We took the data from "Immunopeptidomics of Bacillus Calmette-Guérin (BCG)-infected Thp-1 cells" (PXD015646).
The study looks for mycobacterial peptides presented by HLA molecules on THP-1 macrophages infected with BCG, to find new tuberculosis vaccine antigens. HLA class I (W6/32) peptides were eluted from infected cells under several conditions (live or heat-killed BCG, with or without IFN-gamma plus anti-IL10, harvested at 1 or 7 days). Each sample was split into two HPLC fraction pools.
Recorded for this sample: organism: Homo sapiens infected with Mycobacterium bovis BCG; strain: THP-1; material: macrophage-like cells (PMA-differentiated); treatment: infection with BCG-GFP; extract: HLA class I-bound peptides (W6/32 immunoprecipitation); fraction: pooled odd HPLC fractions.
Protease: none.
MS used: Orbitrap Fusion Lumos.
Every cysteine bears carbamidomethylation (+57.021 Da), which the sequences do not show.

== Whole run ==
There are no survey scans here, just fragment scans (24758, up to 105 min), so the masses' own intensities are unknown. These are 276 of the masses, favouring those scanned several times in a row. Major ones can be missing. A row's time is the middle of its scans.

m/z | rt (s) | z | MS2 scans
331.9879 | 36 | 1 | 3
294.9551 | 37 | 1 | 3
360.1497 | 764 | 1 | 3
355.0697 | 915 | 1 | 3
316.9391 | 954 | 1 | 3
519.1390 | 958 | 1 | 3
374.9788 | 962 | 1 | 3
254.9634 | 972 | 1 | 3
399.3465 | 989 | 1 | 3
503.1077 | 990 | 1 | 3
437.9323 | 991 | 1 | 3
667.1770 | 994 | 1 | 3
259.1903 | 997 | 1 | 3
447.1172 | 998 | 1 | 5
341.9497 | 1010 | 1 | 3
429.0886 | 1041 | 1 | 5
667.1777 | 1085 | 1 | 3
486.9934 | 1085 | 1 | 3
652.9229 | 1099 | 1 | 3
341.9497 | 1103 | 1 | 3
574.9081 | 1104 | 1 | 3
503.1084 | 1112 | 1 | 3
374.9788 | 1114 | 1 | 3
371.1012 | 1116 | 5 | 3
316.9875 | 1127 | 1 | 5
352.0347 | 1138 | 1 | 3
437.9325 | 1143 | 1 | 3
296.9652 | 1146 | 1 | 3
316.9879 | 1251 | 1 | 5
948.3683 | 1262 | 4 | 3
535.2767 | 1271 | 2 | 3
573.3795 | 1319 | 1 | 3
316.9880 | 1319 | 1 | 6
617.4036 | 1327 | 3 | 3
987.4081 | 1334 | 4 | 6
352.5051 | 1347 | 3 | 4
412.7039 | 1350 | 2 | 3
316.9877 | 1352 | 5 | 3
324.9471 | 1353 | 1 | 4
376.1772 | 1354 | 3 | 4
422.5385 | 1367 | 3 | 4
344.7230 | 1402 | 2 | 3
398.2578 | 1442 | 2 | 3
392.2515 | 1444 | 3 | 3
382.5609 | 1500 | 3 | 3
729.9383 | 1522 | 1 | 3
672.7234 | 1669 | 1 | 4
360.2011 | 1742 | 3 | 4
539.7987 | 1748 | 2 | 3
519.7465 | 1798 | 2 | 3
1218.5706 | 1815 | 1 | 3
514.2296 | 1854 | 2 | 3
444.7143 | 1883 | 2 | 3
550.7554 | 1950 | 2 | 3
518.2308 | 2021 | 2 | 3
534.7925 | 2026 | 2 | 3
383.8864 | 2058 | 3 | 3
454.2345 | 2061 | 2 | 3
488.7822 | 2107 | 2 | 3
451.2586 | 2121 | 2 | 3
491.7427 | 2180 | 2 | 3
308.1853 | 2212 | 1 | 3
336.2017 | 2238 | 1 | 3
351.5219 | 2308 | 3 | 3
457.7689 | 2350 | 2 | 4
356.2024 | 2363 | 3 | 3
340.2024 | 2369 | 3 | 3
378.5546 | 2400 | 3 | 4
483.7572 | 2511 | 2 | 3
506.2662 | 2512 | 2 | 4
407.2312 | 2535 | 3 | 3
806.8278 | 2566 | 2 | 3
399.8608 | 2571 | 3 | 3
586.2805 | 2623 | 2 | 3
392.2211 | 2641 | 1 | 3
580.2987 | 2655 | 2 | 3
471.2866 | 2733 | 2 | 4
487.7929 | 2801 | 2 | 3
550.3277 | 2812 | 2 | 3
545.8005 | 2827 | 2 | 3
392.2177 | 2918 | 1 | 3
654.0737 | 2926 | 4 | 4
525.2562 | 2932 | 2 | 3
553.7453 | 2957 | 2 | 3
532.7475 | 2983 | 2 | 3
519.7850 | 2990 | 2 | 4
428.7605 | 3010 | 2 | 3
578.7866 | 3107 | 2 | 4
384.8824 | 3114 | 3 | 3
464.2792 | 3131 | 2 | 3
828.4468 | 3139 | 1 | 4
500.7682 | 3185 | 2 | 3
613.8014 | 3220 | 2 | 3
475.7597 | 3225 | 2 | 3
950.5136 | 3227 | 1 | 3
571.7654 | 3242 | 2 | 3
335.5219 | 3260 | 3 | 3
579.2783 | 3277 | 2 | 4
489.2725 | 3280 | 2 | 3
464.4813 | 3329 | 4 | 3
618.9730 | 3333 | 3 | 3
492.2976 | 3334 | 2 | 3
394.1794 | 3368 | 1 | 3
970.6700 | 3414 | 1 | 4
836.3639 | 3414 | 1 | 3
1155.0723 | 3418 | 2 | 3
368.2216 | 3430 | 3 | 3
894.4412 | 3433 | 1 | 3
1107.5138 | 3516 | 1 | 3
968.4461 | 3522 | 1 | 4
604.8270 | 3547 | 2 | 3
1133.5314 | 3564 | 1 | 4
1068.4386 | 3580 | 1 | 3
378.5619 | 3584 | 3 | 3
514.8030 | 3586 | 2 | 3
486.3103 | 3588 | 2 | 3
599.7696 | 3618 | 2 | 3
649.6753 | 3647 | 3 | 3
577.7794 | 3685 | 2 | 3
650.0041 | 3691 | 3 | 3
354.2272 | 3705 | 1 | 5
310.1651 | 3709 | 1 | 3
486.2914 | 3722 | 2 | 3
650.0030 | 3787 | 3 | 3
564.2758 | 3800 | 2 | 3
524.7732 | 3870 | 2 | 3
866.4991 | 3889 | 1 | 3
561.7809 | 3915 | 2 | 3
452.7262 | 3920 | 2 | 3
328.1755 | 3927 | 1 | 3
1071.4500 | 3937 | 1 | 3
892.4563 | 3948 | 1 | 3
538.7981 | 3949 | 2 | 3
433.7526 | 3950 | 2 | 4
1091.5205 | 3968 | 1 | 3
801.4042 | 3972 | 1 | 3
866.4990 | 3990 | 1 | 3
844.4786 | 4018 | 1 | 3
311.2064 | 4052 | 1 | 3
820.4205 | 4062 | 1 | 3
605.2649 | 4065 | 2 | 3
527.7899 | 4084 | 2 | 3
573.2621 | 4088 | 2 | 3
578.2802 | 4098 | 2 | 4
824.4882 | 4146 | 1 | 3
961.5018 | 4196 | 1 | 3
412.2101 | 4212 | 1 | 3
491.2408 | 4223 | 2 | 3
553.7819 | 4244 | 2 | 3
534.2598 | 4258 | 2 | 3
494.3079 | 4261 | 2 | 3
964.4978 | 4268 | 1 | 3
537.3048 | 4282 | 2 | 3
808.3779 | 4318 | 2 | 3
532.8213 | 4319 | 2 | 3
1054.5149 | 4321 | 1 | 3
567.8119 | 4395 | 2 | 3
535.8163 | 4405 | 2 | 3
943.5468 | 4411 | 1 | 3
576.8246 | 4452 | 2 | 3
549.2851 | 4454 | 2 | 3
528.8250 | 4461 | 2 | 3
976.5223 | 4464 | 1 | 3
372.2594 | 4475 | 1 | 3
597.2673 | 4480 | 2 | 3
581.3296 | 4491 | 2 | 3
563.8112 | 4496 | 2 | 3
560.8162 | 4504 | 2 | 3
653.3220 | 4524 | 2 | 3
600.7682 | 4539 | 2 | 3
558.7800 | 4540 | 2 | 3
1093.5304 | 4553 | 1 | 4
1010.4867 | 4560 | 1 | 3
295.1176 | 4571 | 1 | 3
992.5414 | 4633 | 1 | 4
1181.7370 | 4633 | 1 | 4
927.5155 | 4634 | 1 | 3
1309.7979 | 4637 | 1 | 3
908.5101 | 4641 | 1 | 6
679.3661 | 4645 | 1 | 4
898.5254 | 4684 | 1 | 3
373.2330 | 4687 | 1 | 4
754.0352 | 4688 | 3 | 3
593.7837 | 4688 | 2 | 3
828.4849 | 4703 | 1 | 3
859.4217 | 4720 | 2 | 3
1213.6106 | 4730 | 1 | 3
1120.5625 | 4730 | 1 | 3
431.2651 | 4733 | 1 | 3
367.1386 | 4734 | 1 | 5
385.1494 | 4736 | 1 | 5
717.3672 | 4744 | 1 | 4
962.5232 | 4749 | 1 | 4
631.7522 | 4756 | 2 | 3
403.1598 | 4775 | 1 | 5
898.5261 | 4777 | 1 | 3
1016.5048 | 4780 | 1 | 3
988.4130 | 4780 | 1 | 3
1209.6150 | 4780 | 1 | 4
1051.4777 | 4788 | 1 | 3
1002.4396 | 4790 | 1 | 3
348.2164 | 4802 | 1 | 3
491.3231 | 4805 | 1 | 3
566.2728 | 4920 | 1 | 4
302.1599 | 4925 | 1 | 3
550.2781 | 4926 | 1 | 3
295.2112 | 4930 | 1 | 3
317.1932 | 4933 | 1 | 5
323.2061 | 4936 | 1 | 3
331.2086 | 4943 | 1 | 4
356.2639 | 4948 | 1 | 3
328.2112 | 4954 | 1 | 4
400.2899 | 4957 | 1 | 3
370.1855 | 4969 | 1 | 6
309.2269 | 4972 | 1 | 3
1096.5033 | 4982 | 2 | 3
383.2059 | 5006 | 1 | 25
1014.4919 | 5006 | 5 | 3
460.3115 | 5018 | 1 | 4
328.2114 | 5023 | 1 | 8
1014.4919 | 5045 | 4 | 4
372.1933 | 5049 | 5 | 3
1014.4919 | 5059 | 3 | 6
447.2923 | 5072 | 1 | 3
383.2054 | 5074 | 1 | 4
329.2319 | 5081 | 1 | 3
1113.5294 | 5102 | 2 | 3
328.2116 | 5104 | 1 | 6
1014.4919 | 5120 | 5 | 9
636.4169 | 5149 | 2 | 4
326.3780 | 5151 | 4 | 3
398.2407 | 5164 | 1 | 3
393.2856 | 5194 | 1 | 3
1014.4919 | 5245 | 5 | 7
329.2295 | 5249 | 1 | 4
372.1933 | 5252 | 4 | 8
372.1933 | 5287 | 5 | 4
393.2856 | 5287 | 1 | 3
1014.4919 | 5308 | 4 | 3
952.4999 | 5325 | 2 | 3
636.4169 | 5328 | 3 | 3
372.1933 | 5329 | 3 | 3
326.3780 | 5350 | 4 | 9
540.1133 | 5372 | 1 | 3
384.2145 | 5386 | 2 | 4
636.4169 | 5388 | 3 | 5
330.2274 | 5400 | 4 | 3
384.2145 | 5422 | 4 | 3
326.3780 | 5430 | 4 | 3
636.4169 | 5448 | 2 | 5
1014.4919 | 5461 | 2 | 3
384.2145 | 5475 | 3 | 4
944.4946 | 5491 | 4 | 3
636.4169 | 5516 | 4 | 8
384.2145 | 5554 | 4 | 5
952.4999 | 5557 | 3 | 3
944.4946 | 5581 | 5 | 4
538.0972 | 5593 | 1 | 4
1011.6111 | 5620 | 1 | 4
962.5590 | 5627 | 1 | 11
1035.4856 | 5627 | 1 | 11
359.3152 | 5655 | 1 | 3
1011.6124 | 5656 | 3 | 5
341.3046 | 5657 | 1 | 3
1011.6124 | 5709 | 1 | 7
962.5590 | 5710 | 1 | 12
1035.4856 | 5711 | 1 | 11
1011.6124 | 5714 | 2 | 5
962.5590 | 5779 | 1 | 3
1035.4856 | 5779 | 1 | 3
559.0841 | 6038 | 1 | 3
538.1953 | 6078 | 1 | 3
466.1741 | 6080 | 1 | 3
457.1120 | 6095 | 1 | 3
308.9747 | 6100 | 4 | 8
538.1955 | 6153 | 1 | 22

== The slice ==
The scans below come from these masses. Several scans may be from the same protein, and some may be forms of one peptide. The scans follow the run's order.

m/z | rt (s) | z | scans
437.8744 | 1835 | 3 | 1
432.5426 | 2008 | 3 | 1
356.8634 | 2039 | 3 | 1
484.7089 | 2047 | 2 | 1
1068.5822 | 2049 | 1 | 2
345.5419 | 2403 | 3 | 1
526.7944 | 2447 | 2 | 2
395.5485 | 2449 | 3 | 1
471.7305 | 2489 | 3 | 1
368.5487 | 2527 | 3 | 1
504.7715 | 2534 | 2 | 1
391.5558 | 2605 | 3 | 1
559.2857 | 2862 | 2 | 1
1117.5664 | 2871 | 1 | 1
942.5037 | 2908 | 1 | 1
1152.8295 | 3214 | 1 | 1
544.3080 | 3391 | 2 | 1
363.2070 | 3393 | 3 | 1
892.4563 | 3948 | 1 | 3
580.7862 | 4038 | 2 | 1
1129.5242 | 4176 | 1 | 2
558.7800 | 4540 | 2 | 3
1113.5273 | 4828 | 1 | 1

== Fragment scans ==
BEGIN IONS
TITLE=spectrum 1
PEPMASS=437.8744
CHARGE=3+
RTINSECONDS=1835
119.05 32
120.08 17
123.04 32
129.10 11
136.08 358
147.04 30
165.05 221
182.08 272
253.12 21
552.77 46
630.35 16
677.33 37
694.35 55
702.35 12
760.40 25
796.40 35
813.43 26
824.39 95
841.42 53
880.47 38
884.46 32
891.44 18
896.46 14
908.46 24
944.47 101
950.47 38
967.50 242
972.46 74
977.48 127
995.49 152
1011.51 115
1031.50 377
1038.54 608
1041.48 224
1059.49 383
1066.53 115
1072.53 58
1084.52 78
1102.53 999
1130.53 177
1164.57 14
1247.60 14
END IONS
Fragment matches: y1 +Y at 182.08, y2 +A at 253.12, y9 at 1164.57, b5 at 694.35, b6 +F at 841.42, b7 +M at 972.46, b8 +S at 1059.49, b9 +A at 1130.53, b5-CH4SO at 630.35, b5-NH3 at 677.33, b6-NH3 at 824.39, b7-CH4SO at 908.46, b8-CH4SO at 995.49, b8-H2O at 1041.48, b9-CH4SO at 1066.53, a6 at 813.43, a7 at 944.47, a8 at 1031.50, a9 at 1102.53, imm F at 120.08, imm Y at 136.08
Top hit: M[+15.9949]PRHRFMSAY [almost certain]
From: Splicing factor 3A subunit 2 (SF3A2, Q15428, Homo sapiens)

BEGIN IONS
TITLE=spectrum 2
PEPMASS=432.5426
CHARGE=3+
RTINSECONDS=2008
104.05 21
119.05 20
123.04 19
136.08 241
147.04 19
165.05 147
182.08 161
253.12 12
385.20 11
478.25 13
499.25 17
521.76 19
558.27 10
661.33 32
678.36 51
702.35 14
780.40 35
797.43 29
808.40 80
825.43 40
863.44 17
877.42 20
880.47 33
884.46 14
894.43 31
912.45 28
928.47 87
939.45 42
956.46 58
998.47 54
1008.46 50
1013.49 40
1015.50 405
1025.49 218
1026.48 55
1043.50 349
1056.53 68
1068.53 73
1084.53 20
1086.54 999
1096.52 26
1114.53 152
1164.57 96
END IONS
Relative to scan 1, this peptide measures about 16.00 Da lighter. Shared peaks include that scan's y1, y2 and y9. Moved by the same mass: scan 1's b5 to 678.36, b6 to 825.43, b7 to 956.46, b8 to 1043.50, b9 to 1114.53.
Fragment matches: y1 +Y at 182.08, y2 +A at 253.12, y9 at 1164.57, b3 +MPR at 385.20, b5 +HR at 678.36, b6 +F at 825.43, b7 +M at 956.46, b8 +S at 1043.50, b9 +A at 1114.53, b5-NH3 at 661.33, b6-NH3 at 808.40, b8-H2O at 1025.49, b8-NH3 at 1026.48, b9-H2O at 1096.52, a6 at 797.43, a7 at 928.47, a8 at 1015.50, a9 at 1086.54, imm M at 104.05, imm Y at 136.08
Top hit: MPRHRFMSAY [almost certain]
From: Splicing factor 3A subunit 2 (SF3A2, Q15428, Homo sapiens)

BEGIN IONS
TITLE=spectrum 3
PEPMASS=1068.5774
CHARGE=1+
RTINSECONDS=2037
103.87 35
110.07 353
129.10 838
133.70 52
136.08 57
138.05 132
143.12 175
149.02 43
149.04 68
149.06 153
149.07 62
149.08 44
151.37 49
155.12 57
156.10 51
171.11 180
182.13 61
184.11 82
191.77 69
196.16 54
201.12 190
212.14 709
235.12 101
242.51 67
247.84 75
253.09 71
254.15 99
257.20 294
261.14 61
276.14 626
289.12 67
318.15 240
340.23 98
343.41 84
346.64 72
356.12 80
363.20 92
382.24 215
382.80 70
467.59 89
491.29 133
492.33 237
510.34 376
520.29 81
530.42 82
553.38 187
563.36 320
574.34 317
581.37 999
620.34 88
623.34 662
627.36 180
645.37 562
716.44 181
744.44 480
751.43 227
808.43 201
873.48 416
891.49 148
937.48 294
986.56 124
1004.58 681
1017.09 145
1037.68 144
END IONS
Fragment matches: y2 +EL at 261.14, y5 +KAY at 623.34, y6 +K at 751.43, b2 +GL at 171.11, b3 +M[+15.9949] at 318.15, b5 +KK at 574.34, b6 +A at 645.37, b7 +Y at 808.43, b8 +E at 937.48, b3-CH4SO at 254.15, b4-CH4SO at 382.24, b5-CH4SO at 510.34, b6-CH4SO at 581.37, b6-H2O at 627.36, b7-CH4SO at 744.44, b8-CH4SO at 873.48, a2 at 143.12, prec-CH4SO at 1004.58, internal KAY at 363.20, internal KKAY at 491.29, imm Y at 136.08
Top hit: GLM[+15.9949]KKAYEL [more likely than not]; else GIM[+15.9949]KKAYEL [less likely]
These differ only by I and L, which have the same mass.
From: Myocyte-specific enhancer factor 2D (MEF2D, Q14814, Homo sapiens) (or a close relative)

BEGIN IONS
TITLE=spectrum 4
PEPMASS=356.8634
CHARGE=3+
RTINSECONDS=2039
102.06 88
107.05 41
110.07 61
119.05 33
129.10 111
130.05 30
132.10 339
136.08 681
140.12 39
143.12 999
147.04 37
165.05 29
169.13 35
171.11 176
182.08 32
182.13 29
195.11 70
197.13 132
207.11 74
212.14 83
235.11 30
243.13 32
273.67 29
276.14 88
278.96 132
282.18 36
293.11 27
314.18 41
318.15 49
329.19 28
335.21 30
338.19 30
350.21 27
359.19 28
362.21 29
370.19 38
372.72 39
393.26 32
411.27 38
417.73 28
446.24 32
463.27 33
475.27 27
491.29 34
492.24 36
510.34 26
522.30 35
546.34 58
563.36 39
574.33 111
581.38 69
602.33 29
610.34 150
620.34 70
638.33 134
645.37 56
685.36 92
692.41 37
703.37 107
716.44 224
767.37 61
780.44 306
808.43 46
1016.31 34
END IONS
Fragment matches: y1 +L at 132.10, b2 +GL at 171.11, b3 +M[+15.9949] at 318.15, b4 +K at 446.24, b5 +K at 574.33, b6 +A at 645.37, b7 +Y at 808.43, y2-H2O at 243.13, b5-CH4SO at 510.34, b6-CH4SO at 581.38, b6-H2O++ at 314.18, a2 at 143.12, a5 at 546.34, a7 at 780.44, internal AY-CO at 207.11, internal AY at 235.11, internal M[+15.9949]K at 276.14, internal YE at 293.11, internal M[+15.9949]KKA at 475.27, internal KKAY at 491.29, internal KAYE at 492.24, imm E at 102.06, imm Y at 136.08
Top hit: GLM[+15.9949]KKAYEL [more likely than not]; else GIM[+15.9949]KKAYEL [less likely]
These differ only by I and L, which have the same mass.
From: Myocyte-specific enhancer factor 2D (MEF2D, Q14814, Homo sapiens) (or a close relative)

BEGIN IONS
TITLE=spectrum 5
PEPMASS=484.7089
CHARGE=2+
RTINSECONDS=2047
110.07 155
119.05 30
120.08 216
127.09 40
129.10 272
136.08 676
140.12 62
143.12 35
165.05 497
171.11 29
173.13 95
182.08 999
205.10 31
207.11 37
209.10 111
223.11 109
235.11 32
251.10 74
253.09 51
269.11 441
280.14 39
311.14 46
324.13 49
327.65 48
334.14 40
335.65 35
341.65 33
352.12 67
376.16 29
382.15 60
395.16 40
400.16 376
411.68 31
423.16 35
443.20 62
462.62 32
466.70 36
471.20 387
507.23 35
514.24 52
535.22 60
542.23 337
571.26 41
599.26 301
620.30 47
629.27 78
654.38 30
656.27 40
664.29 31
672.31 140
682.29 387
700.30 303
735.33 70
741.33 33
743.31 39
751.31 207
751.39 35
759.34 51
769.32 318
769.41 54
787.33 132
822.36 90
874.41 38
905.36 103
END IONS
Fragment matches: y1 +Y at 182.08, y2 +S at 269.11, b3 +FDH at 400.16, b4 +A at 471.20, b5 +A at 542.23, b6 +G at 599.26, b7 +T at 700.30, b8 +S at 787.33, y2-H2O at 251.10, b3-H2O at 382.15, b7-H2O at 682.29, b7-H2O++ at 341.65, b8-H2O at 769.32, a2 at 235.11, a4 at 443.20, a5 at 514.24, a6 at 571.26, a7 at 672.31, a8 at 759.34, internal HA at 209.10, internal DH at 253.09, internal HAA at 280.14, internal DHA at 324.13, internal DHAA at 395.16, imm H at 110.07, imm F at 120.08, imm Y at 136.08
Top hit: FDHAAGTSY [almost certain]
From: Fibronectin (FN1, P02751, Homo sapiens)

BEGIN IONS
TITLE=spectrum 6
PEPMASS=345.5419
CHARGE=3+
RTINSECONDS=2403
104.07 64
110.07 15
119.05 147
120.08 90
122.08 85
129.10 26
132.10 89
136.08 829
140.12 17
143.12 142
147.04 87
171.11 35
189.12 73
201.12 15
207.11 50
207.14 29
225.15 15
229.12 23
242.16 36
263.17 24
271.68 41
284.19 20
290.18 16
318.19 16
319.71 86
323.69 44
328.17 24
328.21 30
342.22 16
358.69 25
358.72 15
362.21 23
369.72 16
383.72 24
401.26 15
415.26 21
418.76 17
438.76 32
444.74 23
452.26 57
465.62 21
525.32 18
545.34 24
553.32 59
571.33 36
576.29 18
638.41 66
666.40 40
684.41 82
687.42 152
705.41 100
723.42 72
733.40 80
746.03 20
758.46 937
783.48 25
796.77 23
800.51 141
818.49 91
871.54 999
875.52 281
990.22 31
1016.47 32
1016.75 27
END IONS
Fragment matches: y1 +L at 132.10, y2 +G at 189.12, y5 +RSL at 545.34, y7 +VR at 800.51, y8 +A at 871.54, b5++ at 323.69, b6 +S at 733.40, b8++ +LG at 452.26, y2-H2O at 171.11, y6-NH3 at 684.41, y6-H2O++ at 342.22, y7-NH3 at 783.48, b6-NH3++ at 358.69, a2 at 207.11, a6 at 705.41, internal SL at 201.12, imm Y at 136.08
Top hit: YAVRRSLGL [almost certain]
From: Ankyrin repeat and SOCS box protein 8 (ASB8, Q9H765, Homo sapiens)

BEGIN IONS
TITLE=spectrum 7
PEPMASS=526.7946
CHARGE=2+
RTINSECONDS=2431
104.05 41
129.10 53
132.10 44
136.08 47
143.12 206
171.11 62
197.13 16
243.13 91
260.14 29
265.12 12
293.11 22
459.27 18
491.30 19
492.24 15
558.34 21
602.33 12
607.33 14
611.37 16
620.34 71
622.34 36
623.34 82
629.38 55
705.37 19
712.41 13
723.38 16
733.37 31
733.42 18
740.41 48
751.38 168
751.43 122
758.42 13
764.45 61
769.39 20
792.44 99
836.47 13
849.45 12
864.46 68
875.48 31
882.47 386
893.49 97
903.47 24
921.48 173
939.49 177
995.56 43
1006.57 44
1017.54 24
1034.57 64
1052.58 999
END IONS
Fragment matches: y1 +L at 132.10, y5 at 623.34, y6 +K at 751.43, y7 +M at 882.47, y8 +L at 995.56, b2 +GL at 171.11, b5 +MKK at 558.34, b6 +A at 629.38, b7 +Y at 792.44, b8 +E at 921.48, y2-H2O at 243.13, y6-H2O at 733.42, y7-H2O at 864.46, b6-H2O at 611.37, b8-H2O at 903.47, a2 at 143.12, a7 at 764.45, a8 at 893.49, prec at 1052.58, internal MK at 260.14, internal YE-CO at 265.12, internal YE at 293.11, internal MKKA at 459.27, internal KKAY at 491.30, internal KAYE at 492.24, imm M at 104.05, imm Y at 136.08
Top hit: GLMKKAYEL [more likely than not]; else GIMKKAYEL [less likely]
These differ only by I and L, which have the same mass.
From: Myocyte-specific enhancer factor 2D (MEF2D, Q14814, Homo sapiens) (or a close relative)

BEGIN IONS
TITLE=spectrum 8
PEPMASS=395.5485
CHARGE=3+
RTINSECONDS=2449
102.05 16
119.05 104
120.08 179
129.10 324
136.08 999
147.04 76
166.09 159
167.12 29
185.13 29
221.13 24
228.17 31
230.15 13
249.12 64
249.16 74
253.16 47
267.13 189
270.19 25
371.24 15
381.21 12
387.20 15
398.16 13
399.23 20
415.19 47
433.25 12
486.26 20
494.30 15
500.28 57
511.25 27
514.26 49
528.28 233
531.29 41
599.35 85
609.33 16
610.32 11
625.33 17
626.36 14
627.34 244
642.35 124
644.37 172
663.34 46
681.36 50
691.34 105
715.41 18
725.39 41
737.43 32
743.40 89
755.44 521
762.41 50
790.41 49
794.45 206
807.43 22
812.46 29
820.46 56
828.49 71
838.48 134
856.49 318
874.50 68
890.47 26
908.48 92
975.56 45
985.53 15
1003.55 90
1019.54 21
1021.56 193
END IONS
Fragment matches: y1 +F at 166.09, y2 +T at 267.13, y4 +VK at 494.30, y7 +REE at 908.48, y8 +L at 1021.56, b3 +YLR at 433.25, b5 +EE at 691.34, b6 +V at 790.41, b8 +KT at 1019.54, y2-H2O at 249.12, y7-H2O at 890.47, y8-H2O at 1003.55, b6-NH3++ at 387.20, a2 at 249.16, a5 at 663.34, a6 at 762.41, internal LRE at 399.23, internal REE at 415.19, internal REEV at 514.26, internal LREE at 528.28, imm E at 102.05, imm F at 120.08, imm Y at 136.08
Top hit: YLREEVKTF [almost certain]
From: La-related protein 4 (LARP4, Q71RC2, Homo sapiens) (or a close relative)

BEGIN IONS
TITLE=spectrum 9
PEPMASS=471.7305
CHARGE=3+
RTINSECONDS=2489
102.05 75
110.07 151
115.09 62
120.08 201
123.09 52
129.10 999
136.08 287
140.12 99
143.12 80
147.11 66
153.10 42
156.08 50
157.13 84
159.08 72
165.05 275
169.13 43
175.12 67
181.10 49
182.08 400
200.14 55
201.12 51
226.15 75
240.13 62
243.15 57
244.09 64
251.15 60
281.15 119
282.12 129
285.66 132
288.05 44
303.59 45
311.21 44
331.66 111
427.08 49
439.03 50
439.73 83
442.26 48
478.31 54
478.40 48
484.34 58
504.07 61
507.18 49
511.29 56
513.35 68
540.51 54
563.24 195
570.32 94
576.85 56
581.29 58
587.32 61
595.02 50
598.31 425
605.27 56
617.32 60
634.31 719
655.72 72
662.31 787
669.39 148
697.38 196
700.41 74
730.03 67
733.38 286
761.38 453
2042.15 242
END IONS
Fragment matches: nothing assigned
Top hit: no confident match

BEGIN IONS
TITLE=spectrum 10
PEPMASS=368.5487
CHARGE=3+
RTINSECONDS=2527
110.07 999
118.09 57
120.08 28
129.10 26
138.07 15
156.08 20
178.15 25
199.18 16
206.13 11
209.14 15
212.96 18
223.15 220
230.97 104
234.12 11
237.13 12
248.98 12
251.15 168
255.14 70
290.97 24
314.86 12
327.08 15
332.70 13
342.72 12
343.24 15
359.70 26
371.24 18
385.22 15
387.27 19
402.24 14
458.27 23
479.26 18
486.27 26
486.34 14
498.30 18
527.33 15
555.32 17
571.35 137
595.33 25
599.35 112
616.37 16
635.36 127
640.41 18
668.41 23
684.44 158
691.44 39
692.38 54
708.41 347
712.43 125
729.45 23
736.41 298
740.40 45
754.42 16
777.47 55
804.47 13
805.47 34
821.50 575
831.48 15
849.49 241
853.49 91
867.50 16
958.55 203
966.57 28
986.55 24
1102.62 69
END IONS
Fragment matches: y1 +V at 118.09, y6 at 754.42, y7 +V at 853.49, y8 +L at 966.57, b2 +HL at 251.15, b8 at 986.55, y4-H2O at 486.27, y5-H2O at 599.35, y6-H2O at 736.41, a2 at 223.15, a8 at 958.55, internal VH-CO at 209.14, internal VH at 237.13, imm H at 110.07
Top hit: HLVHLRETV [almost certain]
From: PPE family protein (J8J21_20365, A0ABD4Q4Q5, Mycobacterium tuberculosis)

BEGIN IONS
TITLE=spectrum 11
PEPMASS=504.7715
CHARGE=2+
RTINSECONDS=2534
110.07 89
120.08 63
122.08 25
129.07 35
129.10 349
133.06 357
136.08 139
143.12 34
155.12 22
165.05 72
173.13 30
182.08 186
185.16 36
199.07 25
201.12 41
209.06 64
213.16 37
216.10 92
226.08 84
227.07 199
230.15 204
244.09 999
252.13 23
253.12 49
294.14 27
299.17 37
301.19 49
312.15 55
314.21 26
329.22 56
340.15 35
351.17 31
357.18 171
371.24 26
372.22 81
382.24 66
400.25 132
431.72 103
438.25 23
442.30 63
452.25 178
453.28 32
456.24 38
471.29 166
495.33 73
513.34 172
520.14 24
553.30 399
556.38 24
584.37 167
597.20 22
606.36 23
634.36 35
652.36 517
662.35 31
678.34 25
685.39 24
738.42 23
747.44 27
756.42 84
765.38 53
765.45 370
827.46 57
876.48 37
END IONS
Fragment matches: y1 +Y at 182.08, y2 +A at 253.12, y4 +KA at 452.25, y5 +T at 553.30, y6 +V at 652.36, y7 +I at 765.45, b2 +DQ at 244.09, b3 +I at 357.18, b4 +V at 456.24, b6 +TK at 685.39, b7 +A at 756.42, b8 +A at 827.46, y6-H2O at 634.36, y7-H2O at 747.44, y8-NH3 at 876.48, y8-H2O++ at 438.25, b2-H2O at 226.08, b2-NH3 at 227.07, b3-NH3 at 340.15, b7-H2O at 738.42, a2 at 216.10, internal VT-CO at 173.13, internal IV-CO at 185.16, internal VT at 201.12, internal IV at 213.16, internal TK at 230.15, internal TKA at 301.19, internal IVT at 314.21, internal VTK at 329.22, internal TKAA at 372.22, internal VTKA at 400.25, internal IVTK at 442.30, imm Y at 136.08
Top hit: DQIVTKAAY [almost certain]
From: Ubiquitin carboxyl-terminal hydrolase 4 (USP4, Q13107, Homo sapiens)

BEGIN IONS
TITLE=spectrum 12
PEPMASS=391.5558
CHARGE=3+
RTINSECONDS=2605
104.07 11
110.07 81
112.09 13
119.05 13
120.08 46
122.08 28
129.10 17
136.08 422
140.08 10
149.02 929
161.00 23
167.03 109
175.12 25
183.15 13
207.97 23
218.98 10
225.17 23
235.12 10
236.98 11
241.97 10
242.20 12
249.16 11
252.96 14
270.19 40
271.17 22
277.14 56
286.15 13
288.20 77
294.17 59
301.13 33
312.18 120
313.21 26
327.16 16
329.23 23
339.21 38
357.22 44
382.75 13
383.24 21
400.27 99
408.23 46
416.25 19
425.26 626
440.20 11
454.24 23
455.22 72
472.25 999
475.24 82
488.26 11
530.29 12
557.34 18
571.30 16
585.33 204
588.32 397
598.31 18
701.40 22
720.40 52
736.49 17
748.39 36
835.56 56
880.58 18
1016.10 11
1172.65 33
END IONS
Fragment matches: y2 +RL at 288.20, y3 +H at 425.26, y4 +Y at 588.32, y5 +L at 701.40, b2 +RL at 270.19, b3 +S at 357.22, b4 +D at 472.25, b5 +L at 585.33, b6 +Y at 748.39, y2-NH3 at 271.17, y3-NH3 at 408.23, y4-NH3 at 571.30, y4-NH3++ at 286.15, b3-H2O at 339.21, b4-H2O at 454.24, b4-NH3 at 455.22, a2 at 242.20, a3 at 329.23, a5 at 557.34, a6 at 720.40, prec at 1172.65, internal HR at 294.17, internal YH at 301.13, imm H at 110.07, imm R-NH3 at 112.09, imm Y at 136.08
Top hit: RLSDLYHRL [almost certain]
From: Vacuolar fusion protein MON1 homolog B (MON1B, Q7L1V2, Homo sapiens)

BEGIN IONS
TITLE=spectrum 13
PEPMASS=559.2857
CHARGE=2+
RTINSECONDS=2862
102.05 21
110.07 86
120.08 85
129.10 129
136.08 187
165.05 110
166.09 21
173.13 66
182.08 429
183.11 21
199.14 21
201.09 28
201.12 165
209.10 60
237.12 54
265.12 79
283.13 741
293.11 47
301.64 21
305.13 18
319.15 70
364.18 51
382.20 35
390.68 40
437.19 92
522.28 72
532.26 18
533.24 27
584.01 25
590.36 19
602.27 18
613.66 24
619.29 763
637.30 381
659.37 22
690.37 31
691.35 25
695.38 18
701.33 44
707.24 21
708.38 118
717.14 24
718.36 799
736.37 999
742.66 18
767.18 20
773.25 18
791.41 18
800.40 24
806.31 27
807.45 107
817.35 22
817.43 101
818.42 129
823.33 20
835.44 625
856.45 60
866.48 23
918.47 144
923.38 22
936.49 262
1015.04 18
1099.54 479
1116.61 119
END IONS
Fragment matches: y1 +Y at 182.08, y2 +T at 283.13, y3 +V at 382.20, b2 +HA at 209.10, b4 +NN at 437.19, b6 +LS at 637.30, b6++ at 319.15, b7 +V at 736.37, b8 +V at 835.44, b9 +T at 936.49, y2-H2O at 265.12, y3-H2O at 364.18, b3-H2O at 305.13, b5-H2O at 532.26, b5-NH3 at 533.24, b6-H2O at 619.29, b7-H2O at 718.36, b8-H2O at 817.43, b8-NH3 at 818.42, b9-H2O at 918.47, a7 at 708.38, a8 at 807.45, internal LS-CO at 173.13, internal LS-H2O at 183.11, internal VV at 199.14, internal LS at 201.12, imm H at 110.07, imm Y at 136.08
Top hit: HANNLSVVTY [almost certain]
From: Protein ILRUN (ILRUN, Q9H6K1, Homo sapiens)

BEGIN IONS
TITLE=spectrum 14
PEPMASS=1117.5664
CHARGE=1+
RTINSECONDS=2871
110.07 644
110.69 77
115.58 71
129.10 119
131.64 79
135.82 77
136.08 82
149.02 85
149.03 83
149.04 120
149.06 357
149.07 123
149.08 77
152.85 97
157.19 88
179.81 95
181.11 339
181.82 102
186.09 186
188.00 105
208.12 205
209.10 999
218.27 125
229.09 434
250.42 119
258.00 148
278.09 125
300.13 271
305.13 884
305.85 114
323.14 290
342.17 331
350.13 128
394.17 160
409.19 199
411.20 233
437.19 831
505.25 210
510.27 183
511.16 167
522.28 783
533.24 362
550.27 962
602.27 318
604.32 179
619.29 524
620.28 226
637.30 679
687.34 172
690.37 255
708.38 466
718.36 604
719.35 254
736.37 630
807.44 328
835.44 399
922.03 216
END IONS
The same neutral mass as scan 13, at another charge and at about the same time. Shared peaks include scan 13's b2, b4, b6, b7 and b8.
Fragment matches: b2 +HA at 209.10, b3 +N at 323.14, b4 +N at 437.19, b5 +L at 550.27, b6 +S at 637.30, b7 +V at 736.37, b8 +V at 835.44, b5-NH3 at 533.24, b6-H2O at 619.29, b6-NH3 at 620.28, b7-H2O at 718.36, b7-NH3 at 719.35, a2 at 181.11, a4 at 409.19, a5 at 522.28, a7 at 708.38, a8 at 807.44, internal AN at 186.09, internal NN at 229.09, internal ANN at 300.13, internal NNL at 342.17, imm H at 110.07, imm Y at 136.08
Top hit: HANNLSVVTY [almost certain]
From: Protein ILRUN (ILRUN, Q9H6K1, Homo sapiens)

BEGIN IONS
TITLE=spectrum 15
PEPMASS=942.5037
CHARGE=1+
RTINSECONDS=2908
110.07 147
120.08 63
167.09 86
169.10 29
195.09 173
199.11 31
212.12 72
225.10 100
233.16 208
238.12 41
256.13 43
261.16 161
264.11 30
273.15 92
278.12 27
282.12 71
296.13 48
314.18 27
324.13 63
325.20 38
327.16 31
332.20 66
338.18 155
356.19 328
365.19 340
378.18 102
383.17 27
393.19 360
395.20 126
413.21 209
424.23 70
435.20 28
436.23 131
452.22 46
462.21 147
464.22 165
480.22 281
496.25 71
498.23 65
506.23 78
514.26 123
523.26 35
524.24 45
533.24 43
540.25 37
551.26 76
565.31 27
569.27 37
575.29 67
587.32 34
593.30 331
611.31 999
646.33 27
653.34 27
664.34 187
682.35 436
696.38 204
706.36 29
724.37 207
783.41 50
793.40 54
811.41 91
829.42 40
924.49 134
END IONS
Fragment matches: y3 +HSL at 356.19, y4 +G at 413.21, y5 +T at 514.26, y6 +P at 611.31, y7 +A at 682.35, b2 +FI at 261.16, b3 +A at 332.20, b6 +PTG at 587.32, b7 +H at 724.37, b8 +S at 811.41, y3-H2O at 338.18, y4-H2O at 395.20, y5-H2O at 496.25, y6-H2O at 593.30, y7-H2O at 664.34, b7-H2O at 706.36, b8-H2O at 793.40, a2 at 233.16, a7 at 696.38, a8 at 783.41, prec-H2O at 924.49, internal GH-CO at 167.09, internal AP at 169.10, internal GH at 195.09, internal PT at 199.11, internal HS at 225.10, internal PTG-H2O at 238.12, internal PTG at 256.13, internal GHS-H2O at 264.11, internal TGH-H2O at 278.12, internal GHS at 282.12, internal TGH at 296.13, internal APTG at 327.16, internal TGHS at 383.17, internal PTGH at 393.19, internal PTGHS at 480.22, imm H at 110.07, imm F at 120.08
Top hit: FIAPTGHSL [almost certain]
From: Septin-6 (SEPTIN6, Q14141, Homo sapiens) (or a close relative)

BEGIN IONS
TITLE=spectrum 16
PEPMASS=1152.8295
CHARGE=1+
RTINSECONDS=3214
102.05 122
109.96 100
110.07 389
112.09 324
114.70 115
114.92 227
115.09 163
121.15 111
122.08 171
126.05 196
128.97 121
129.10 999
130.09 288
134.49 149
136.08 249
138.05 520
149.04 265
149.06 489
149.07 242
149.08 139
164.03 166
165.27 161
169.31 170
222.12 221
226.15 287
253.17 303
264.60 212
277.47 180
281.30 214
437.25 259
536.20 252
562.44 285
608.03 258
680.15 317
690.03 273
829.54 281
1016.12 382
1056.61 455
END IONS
Fragment matches: imm R-NH3 at 112.09
Top hit: KLLKRLRLL [about even]
From: GTP-binding protein Di-Ras3 (DIRAS3, O95661, Homo sapiens), if the peptide is right

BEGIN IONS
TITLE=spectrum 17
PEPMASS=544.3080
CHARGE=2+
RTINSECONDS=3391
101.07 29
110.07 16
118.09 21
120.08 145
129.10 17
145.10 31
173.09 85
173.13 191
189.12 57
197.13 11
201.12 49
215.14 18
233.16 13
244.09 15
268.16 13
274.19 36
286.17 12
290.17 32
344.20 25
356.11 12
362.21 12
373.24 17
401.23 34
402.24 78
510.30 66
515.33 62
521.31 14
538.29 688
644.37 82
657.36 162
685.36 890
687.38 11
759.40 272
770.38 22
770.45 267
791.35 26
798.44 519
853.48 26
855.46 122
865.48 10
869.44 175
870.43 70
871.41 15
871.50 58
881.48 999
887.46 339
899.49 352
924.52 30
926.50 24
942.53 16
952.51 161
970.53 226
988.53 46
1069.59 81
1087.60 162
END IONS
Fragment matches: y1 +V at 118.09, y2 +A at 189.12, y3 +T at 290.17, y6 +HFL at 687.38, y6++ at 344.20, b3 +RML at 401.23, b4 +H at 538.29, b5 +F at 685.36, b6 +L at 798.44, b7 +T at 899.49, b8 +A at 970.53, b7-H2O at 881.48, b8-H2O at 952.51, a3 at 373.24, a4 at 510.30, a5 at 657.36, a6 at 770.45, a7 at 871.50, a8 at 942.53, prec at 1087.60, internal TA-CO at 145.10, internal TA at 173.09, internal LT-H2O at 197.13, internal LT at 215.14, internal LTA-H2O at 268.16, internal LTA at 286.17, internal FLT at 362.21, imm H at 110.07, imm F at 120.08
Top hit: RMLHFLTAV [almost certain]
From: Ataxin-2-like protein (ATXN2L, Q8WWM7, Homo sapiens)
Probable second peptide in the scan: SLQDEIQRV [z=2] - b2 at 201.12, y2 at 274.19, y3 at 402.24, y4 at 515.33, y5 at 644.37, y6 at 759.40, y7 at 887.46

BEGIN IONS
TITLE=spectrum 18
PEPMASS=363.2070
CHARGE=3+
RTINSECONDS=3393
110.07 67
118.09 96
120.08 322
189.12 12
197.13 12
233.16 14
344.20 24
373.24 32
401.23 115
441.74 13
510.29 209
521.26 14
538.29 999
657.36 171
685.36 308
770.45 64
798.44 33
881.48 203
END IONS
Same neutral mass as scan 17, in a different charge state and at about the same time. Recurring here: that scan's b3, b4, b5, b6, y1, y2 and y6++.
Fragment matches: y1 +V at 118.09, y2 +A at 189.12, y6++ at 344.20, b3 +RML at 401.23, b4 +H at 538.29, b5 +F at 685.36, b6 +L at 798.44, b4-NH3 at 521.26, b7-H2O at 881.48, a3 at 373.24, a4 at 510.29, a5 at 657.36, a6 at 770.45, imm H at 110.07, imm F at 120.08
Top hit: RMLHFLTAV [almost certain]
From: Ataxin-2-like protein (ATXN2L, Q8WWM7, Homo sapiens)

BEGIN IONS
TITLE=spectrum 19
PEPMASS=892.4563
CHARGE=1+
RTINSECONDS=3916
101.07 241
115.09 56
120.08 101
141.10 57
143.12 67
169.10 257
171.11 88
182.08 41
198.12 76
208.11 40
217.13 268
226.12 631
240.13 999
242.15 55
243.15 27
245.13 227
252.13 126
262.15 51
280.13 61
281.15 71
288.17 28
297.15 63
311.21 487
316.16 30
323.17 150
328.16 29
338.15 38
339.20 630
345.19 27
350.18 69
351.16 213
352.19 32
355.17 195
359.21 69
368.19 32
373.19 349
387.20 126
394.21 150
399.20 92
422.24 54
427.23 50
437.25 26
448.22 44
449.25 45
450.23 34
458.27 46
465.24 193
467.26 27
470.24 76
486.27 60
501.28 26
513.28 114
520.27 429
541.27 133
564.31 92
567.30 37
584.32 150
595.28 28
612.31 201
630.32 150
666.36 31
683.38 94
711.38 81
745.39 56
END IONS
Fragment matches: y1 +Y at 182.08, y2 +V at 281.15, y3 +A at 352.19, y5 +PA at 520.27, y7 +PQ at 745.39, b2 +FP at 245.13, b3 +Q at 373.19, b4 +P at 470.24, b5 +A at 541.27, b6 +A at 612.31, b7 +V at 711.38, b6-NH3 at 595.28, a2 at 217.13, a3 at 345.19, a5 at 513.28, a6 at 584.32, a7 at 683.38, internal PAA at 240.13, internal AAV at 242.15, internal QPA at 297.15, internal PQP at 323.17, internal PAAV at 339.20, internal QPAA at 368.19, internal PQPA at 394.21, internal PQPAA at 465.24, internal PQPAAV at 564.31, imm Q at 101.07, imm F at 120.08
Top hit: FPQPAAVY [almost certain]
From: Ataxin-2-like protein (ATXN2L, Q8WWM7, Homo sapiens)

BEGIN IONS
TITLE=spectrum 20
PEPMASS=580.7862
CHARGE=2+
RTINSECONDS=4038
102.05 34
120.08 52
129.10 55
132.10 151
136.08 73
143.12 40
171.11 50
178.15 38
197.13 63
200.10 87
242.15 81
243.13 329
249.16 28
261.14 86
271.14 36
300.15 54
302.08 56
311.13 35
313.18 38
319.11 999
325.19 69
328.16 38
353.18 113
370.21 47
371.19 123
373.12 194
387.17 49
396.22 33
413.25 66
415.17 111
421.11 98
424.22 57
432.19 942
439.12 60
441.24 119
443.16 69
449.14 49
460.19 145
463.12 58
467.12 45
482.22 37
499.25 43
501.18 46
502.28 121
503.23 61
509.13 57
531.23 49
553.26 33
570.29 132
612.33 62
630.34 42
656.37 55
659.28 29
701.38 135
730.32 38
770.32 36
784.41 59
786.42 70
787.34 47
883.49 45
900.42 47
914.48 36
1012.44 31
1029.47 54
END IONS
Fragment matches: y1 +L at 132.10, y2 +E at 261.14, y5 +AGL at 502.28, b3 +AGA at 200.10, b7 at 659.28, b8 +A at 730.32, b9 +G at 787.34, b10 +L at 900.42, b11 +E at 1029.47, y2-H2O at 243.13, b4-H2O at 311.13, b9-NH3 at 770.32, b11-NH3 at 1012.44, imm E at 102.05
Top hit: AGAEQAMAGLEL [almost certain]
From: Hydantoin utilization protein C (A5760_02780, A0A1A0VW70, Mycobacterium colombiense)

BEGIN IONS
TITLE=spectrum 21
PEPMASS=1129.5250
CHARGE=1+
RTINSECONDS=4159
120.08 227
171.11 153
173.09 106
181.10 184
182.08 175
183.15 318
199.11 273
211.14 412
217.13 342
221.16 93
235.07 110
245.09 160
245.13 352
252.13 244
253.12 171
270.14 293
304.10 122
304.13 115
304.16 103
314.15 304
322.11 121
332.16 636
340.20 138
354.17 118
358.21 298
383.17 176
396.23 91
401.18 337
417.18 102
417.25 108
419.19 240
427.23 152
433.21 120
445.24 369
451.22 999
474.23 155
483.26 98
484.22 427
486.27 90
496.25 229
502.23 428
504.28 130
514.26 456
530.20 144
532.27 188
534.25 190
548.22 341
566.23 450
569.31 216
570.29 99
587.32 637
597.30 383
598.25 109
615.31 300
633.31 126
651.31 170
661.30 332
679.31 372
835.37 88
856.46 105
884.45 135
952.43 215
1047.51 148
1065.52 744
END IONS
Fragment matches: y1 +Y at 182.08, y2 +A at 253.12, y3 +T at 354.17, y4 +P at 451.22, y5 +M[+15.9949] at 598.25, b2 +LP at 211.14, b3 +F at 358.21, b4 +S at 445.24, b5 +S at 532.27, b6 +M[+15.9949] at 679.31, y4-H2O at 433.21, y5-CH4SO at 534.25, y9-CH4SO at 952.43, b5-H2O at 514.26, b6-CH4SO at 615.31, b6-H2O at 661.30, b9-CH4SO at 884.45, a2 at 183.15, a4 at 417.25, a5 at 504.28, a6 at 651.31, prec-CH4SO at 1065.52, internal PTA-H2O at 252.13, internal PTA at 270.14, internal SSM[+15.9949]-H2O at 304.10, internal PFS-H2O at 314.15, internal SSM[+15.9949] at 322.11, internal PFS at 332.16, internal M[+15.9949]PTA at 417.18, internal PFSS at 419.19, internal PFSSM[+15.9949] at 566.23, imm F at 120.08
Top hit: LPFSSM[+15.9949]PTAY [almost certain]
From: Myocyte-specific enhancer factor 2D (MEF2D, Q14814, Homo sapiens)

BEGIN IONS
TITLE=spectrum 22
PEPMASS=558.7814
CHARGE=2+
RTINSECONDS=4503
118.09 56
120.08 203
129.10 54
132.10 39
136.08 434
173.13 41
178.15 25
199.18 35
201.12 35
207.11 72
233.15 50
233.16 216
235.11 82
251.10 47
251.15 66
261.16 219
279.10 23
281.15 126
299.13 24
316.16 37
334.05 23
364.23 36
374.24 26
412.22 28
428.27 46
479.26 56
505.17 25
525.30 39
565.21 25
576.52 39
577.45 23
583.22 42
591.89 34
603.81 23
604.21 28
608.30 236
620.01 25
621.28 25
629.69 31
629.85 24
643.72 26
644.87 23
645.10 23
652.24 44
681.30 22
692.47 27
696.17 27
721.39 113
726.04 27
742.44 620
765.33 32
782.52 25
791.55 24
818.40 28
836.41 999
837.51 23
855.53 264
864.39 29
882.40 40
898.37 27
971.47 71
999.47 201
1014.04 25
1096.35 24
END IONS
Fragment matches: y1 +V at 118.09, y2 +Y at 281.15, b2 +HL at 251.15, b3 +I at 364.23, b4 +D at 479.26, b5 +E at 608.30, b6 +L at 721.39, b7 +D at 836.41, b8 +Y at 999.47, b7-H2O at 818.40, internal DY-CO at 251.10, internal DY at 279.10, imm Y at 136.08
Top hit: HLIDELDYV [almost certain]
From: Ubiquitin carboxyl-terminal hydrolase 4 (USP4, Q13107, Homo sapiens)

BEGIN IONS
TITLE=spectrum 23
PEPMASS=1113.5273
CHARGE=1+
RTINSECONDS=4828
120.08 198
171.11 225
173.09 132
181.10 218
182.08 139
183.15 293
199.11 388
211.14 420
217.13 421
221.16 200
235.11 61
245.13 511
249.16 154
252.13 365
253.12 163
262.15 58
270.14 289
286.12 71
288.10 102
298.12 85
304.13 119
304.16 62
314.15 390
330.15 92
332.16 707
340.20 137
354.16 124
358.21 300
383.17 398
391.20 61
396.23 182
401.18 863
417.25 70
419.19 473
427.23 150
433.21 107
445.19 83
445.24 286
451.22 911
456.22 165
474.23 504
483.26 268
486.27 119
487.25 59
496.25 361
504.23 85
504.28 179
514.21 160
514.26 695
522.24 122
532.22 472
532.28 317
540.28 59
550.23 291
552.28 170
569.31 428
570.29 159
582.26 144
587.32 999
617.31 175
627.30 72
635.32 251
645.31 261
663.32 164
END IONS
Against scan 21, this peptide measures about 16.00 Da lighter. The peaks in common include that scan's b2, b3, b4, b5, y1, y2, y3 and y4. Moved by the same mass: scan 21's b6 to 663.32, y5 to 582.26.
Fragment matches: y1 +Y at 182.08, y2 +A at 253.12, y3 +T at 354.16, y4 +P at 451.22, y5 +M at 582.26, b2 +LP at 211.14, b3 +F at 358.21, b4 +S at 445.24, b5 +S at 532.28, b6 +M at 663.32, y2-H2O at 235.11, y4-H2O at 433.21, b5-H2O at 514.26, b6-H2O at 645.31, a2 at 183.15, a4 at 417.25, a5 at 504.28, a6 at 635.32, internal PTA-H2O at 252.13, internal PTA at 270.14, internal PFS-H2O at 314.15, internal MPT at 330.15, internal PFS at 332.16, internal MPTA at 401.18, internal PFSS at 419.19, internal PFSSM at 550.23, imm F at 120.08
Top hit: LPFSSMPTAY [almost certain]
From: Myocyte-specific enhancer factor 2D (MEF2D, Q14814, Homo sapiens)

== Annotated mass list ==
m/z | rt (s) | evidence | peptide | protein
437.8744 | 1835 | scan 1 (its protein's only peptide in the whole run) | M[+15.9949]PRHRFMSAY | SF3A2 (rests on one peptide)
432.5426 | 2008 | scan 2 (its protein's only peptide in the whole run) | MPRHRFMSAY | SF3A2 (rests on one peptide)
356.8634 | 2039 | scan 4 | GLM[+15.9949]KKAYEL (I or L uncertain) | MEF2D (or a close relative)
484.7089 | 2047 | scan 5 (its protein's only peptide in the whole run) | FDHAAGTSY | FN1 (rests on one peptide)
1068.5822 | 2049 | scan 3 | GLM[+15.9949]KKAYEL (I or L uncertain) | MEF2D (or a close relative)
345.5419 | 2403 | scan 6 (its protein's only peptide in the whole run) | YAVRRSLGL | ASB8 (rests on one peptide)
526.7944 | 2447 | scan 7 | GLMKKAYEL (I or L uncertain) | MEF2D (or a close relative)
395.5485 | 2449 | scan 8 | YLREEVKTF | LARP4 (or a close relative)
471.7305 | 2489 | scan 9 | unknown | -
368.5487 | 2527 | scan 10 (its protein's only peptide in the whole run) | HLVHLRETV | PPE family protein (A0ABD4Q4Q5) (rests on one peptide)
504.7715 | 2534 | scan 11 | DQIVTKAAY | USP4
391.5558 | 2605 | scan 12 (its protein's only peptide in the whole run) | RLSDLYHRL | MON1B (rests on one peptide)
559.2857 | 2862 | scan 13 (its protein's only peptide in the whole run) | HANNLSVVTY | ILRUN (rests on one peptide)
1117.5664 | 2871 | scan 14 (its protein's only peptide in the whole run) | HANNLSVVTY | ILRUN (rests on one peptide)
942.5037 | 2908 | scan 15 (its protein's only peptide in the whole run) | FIAPTGHSL | SEPTIN6 (or a close relative) (rests on one peptide)
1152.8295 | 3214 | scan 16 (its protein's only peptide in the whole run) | KLLKRLRLL (uncertain) | DIRAS3, if the peptide is right (rests on one peptide)
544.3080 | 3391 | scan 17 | RMLHFLTAV | ATXN2L
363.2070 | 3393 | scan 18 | RMLHFLTAV | ATXN2L
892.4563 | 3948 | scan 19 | FPQPAAVY | ATXN2L
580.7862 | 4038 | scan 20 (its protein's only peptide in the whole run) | AGAEQAMAGLEL | Hydantoin utilization protein C (A0A1A0VW70) (rests on one peptide)
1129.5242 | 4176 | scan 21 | LPFSSM[+15.9949]PTAY | MEF2D
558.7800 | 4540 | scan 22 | HLIDELDYV | USP4
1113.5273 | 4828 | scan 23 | LPFSSMPTAY | MEF2D

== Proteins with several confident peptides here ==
- Scans 3, 4, 7, 21 and 23: 2 peptides of Myocyte-specific enhancer factor 2D (MEF2D, Q14814, Homo sapiens). These scans cover residues 27-35 and 324-333 of its 521 residues. 1 of the peptides could also come from a close relative.
- Scans 11 and 22: 2 peptides of Ubiquitin carboxyl-terminal hydrolase 4 (USP4, Q13107, Homo sapiens). These scans cover residues 86-94 and 908-916 of its 963 residues.
- Scans 17, 18 and 19: 2 peptides of Ataxin-2-like protein (ATXN2L, Q8WWM7, Homo sapiens). These scans cover residues 122-130 and 939-946 of its 1075 residues.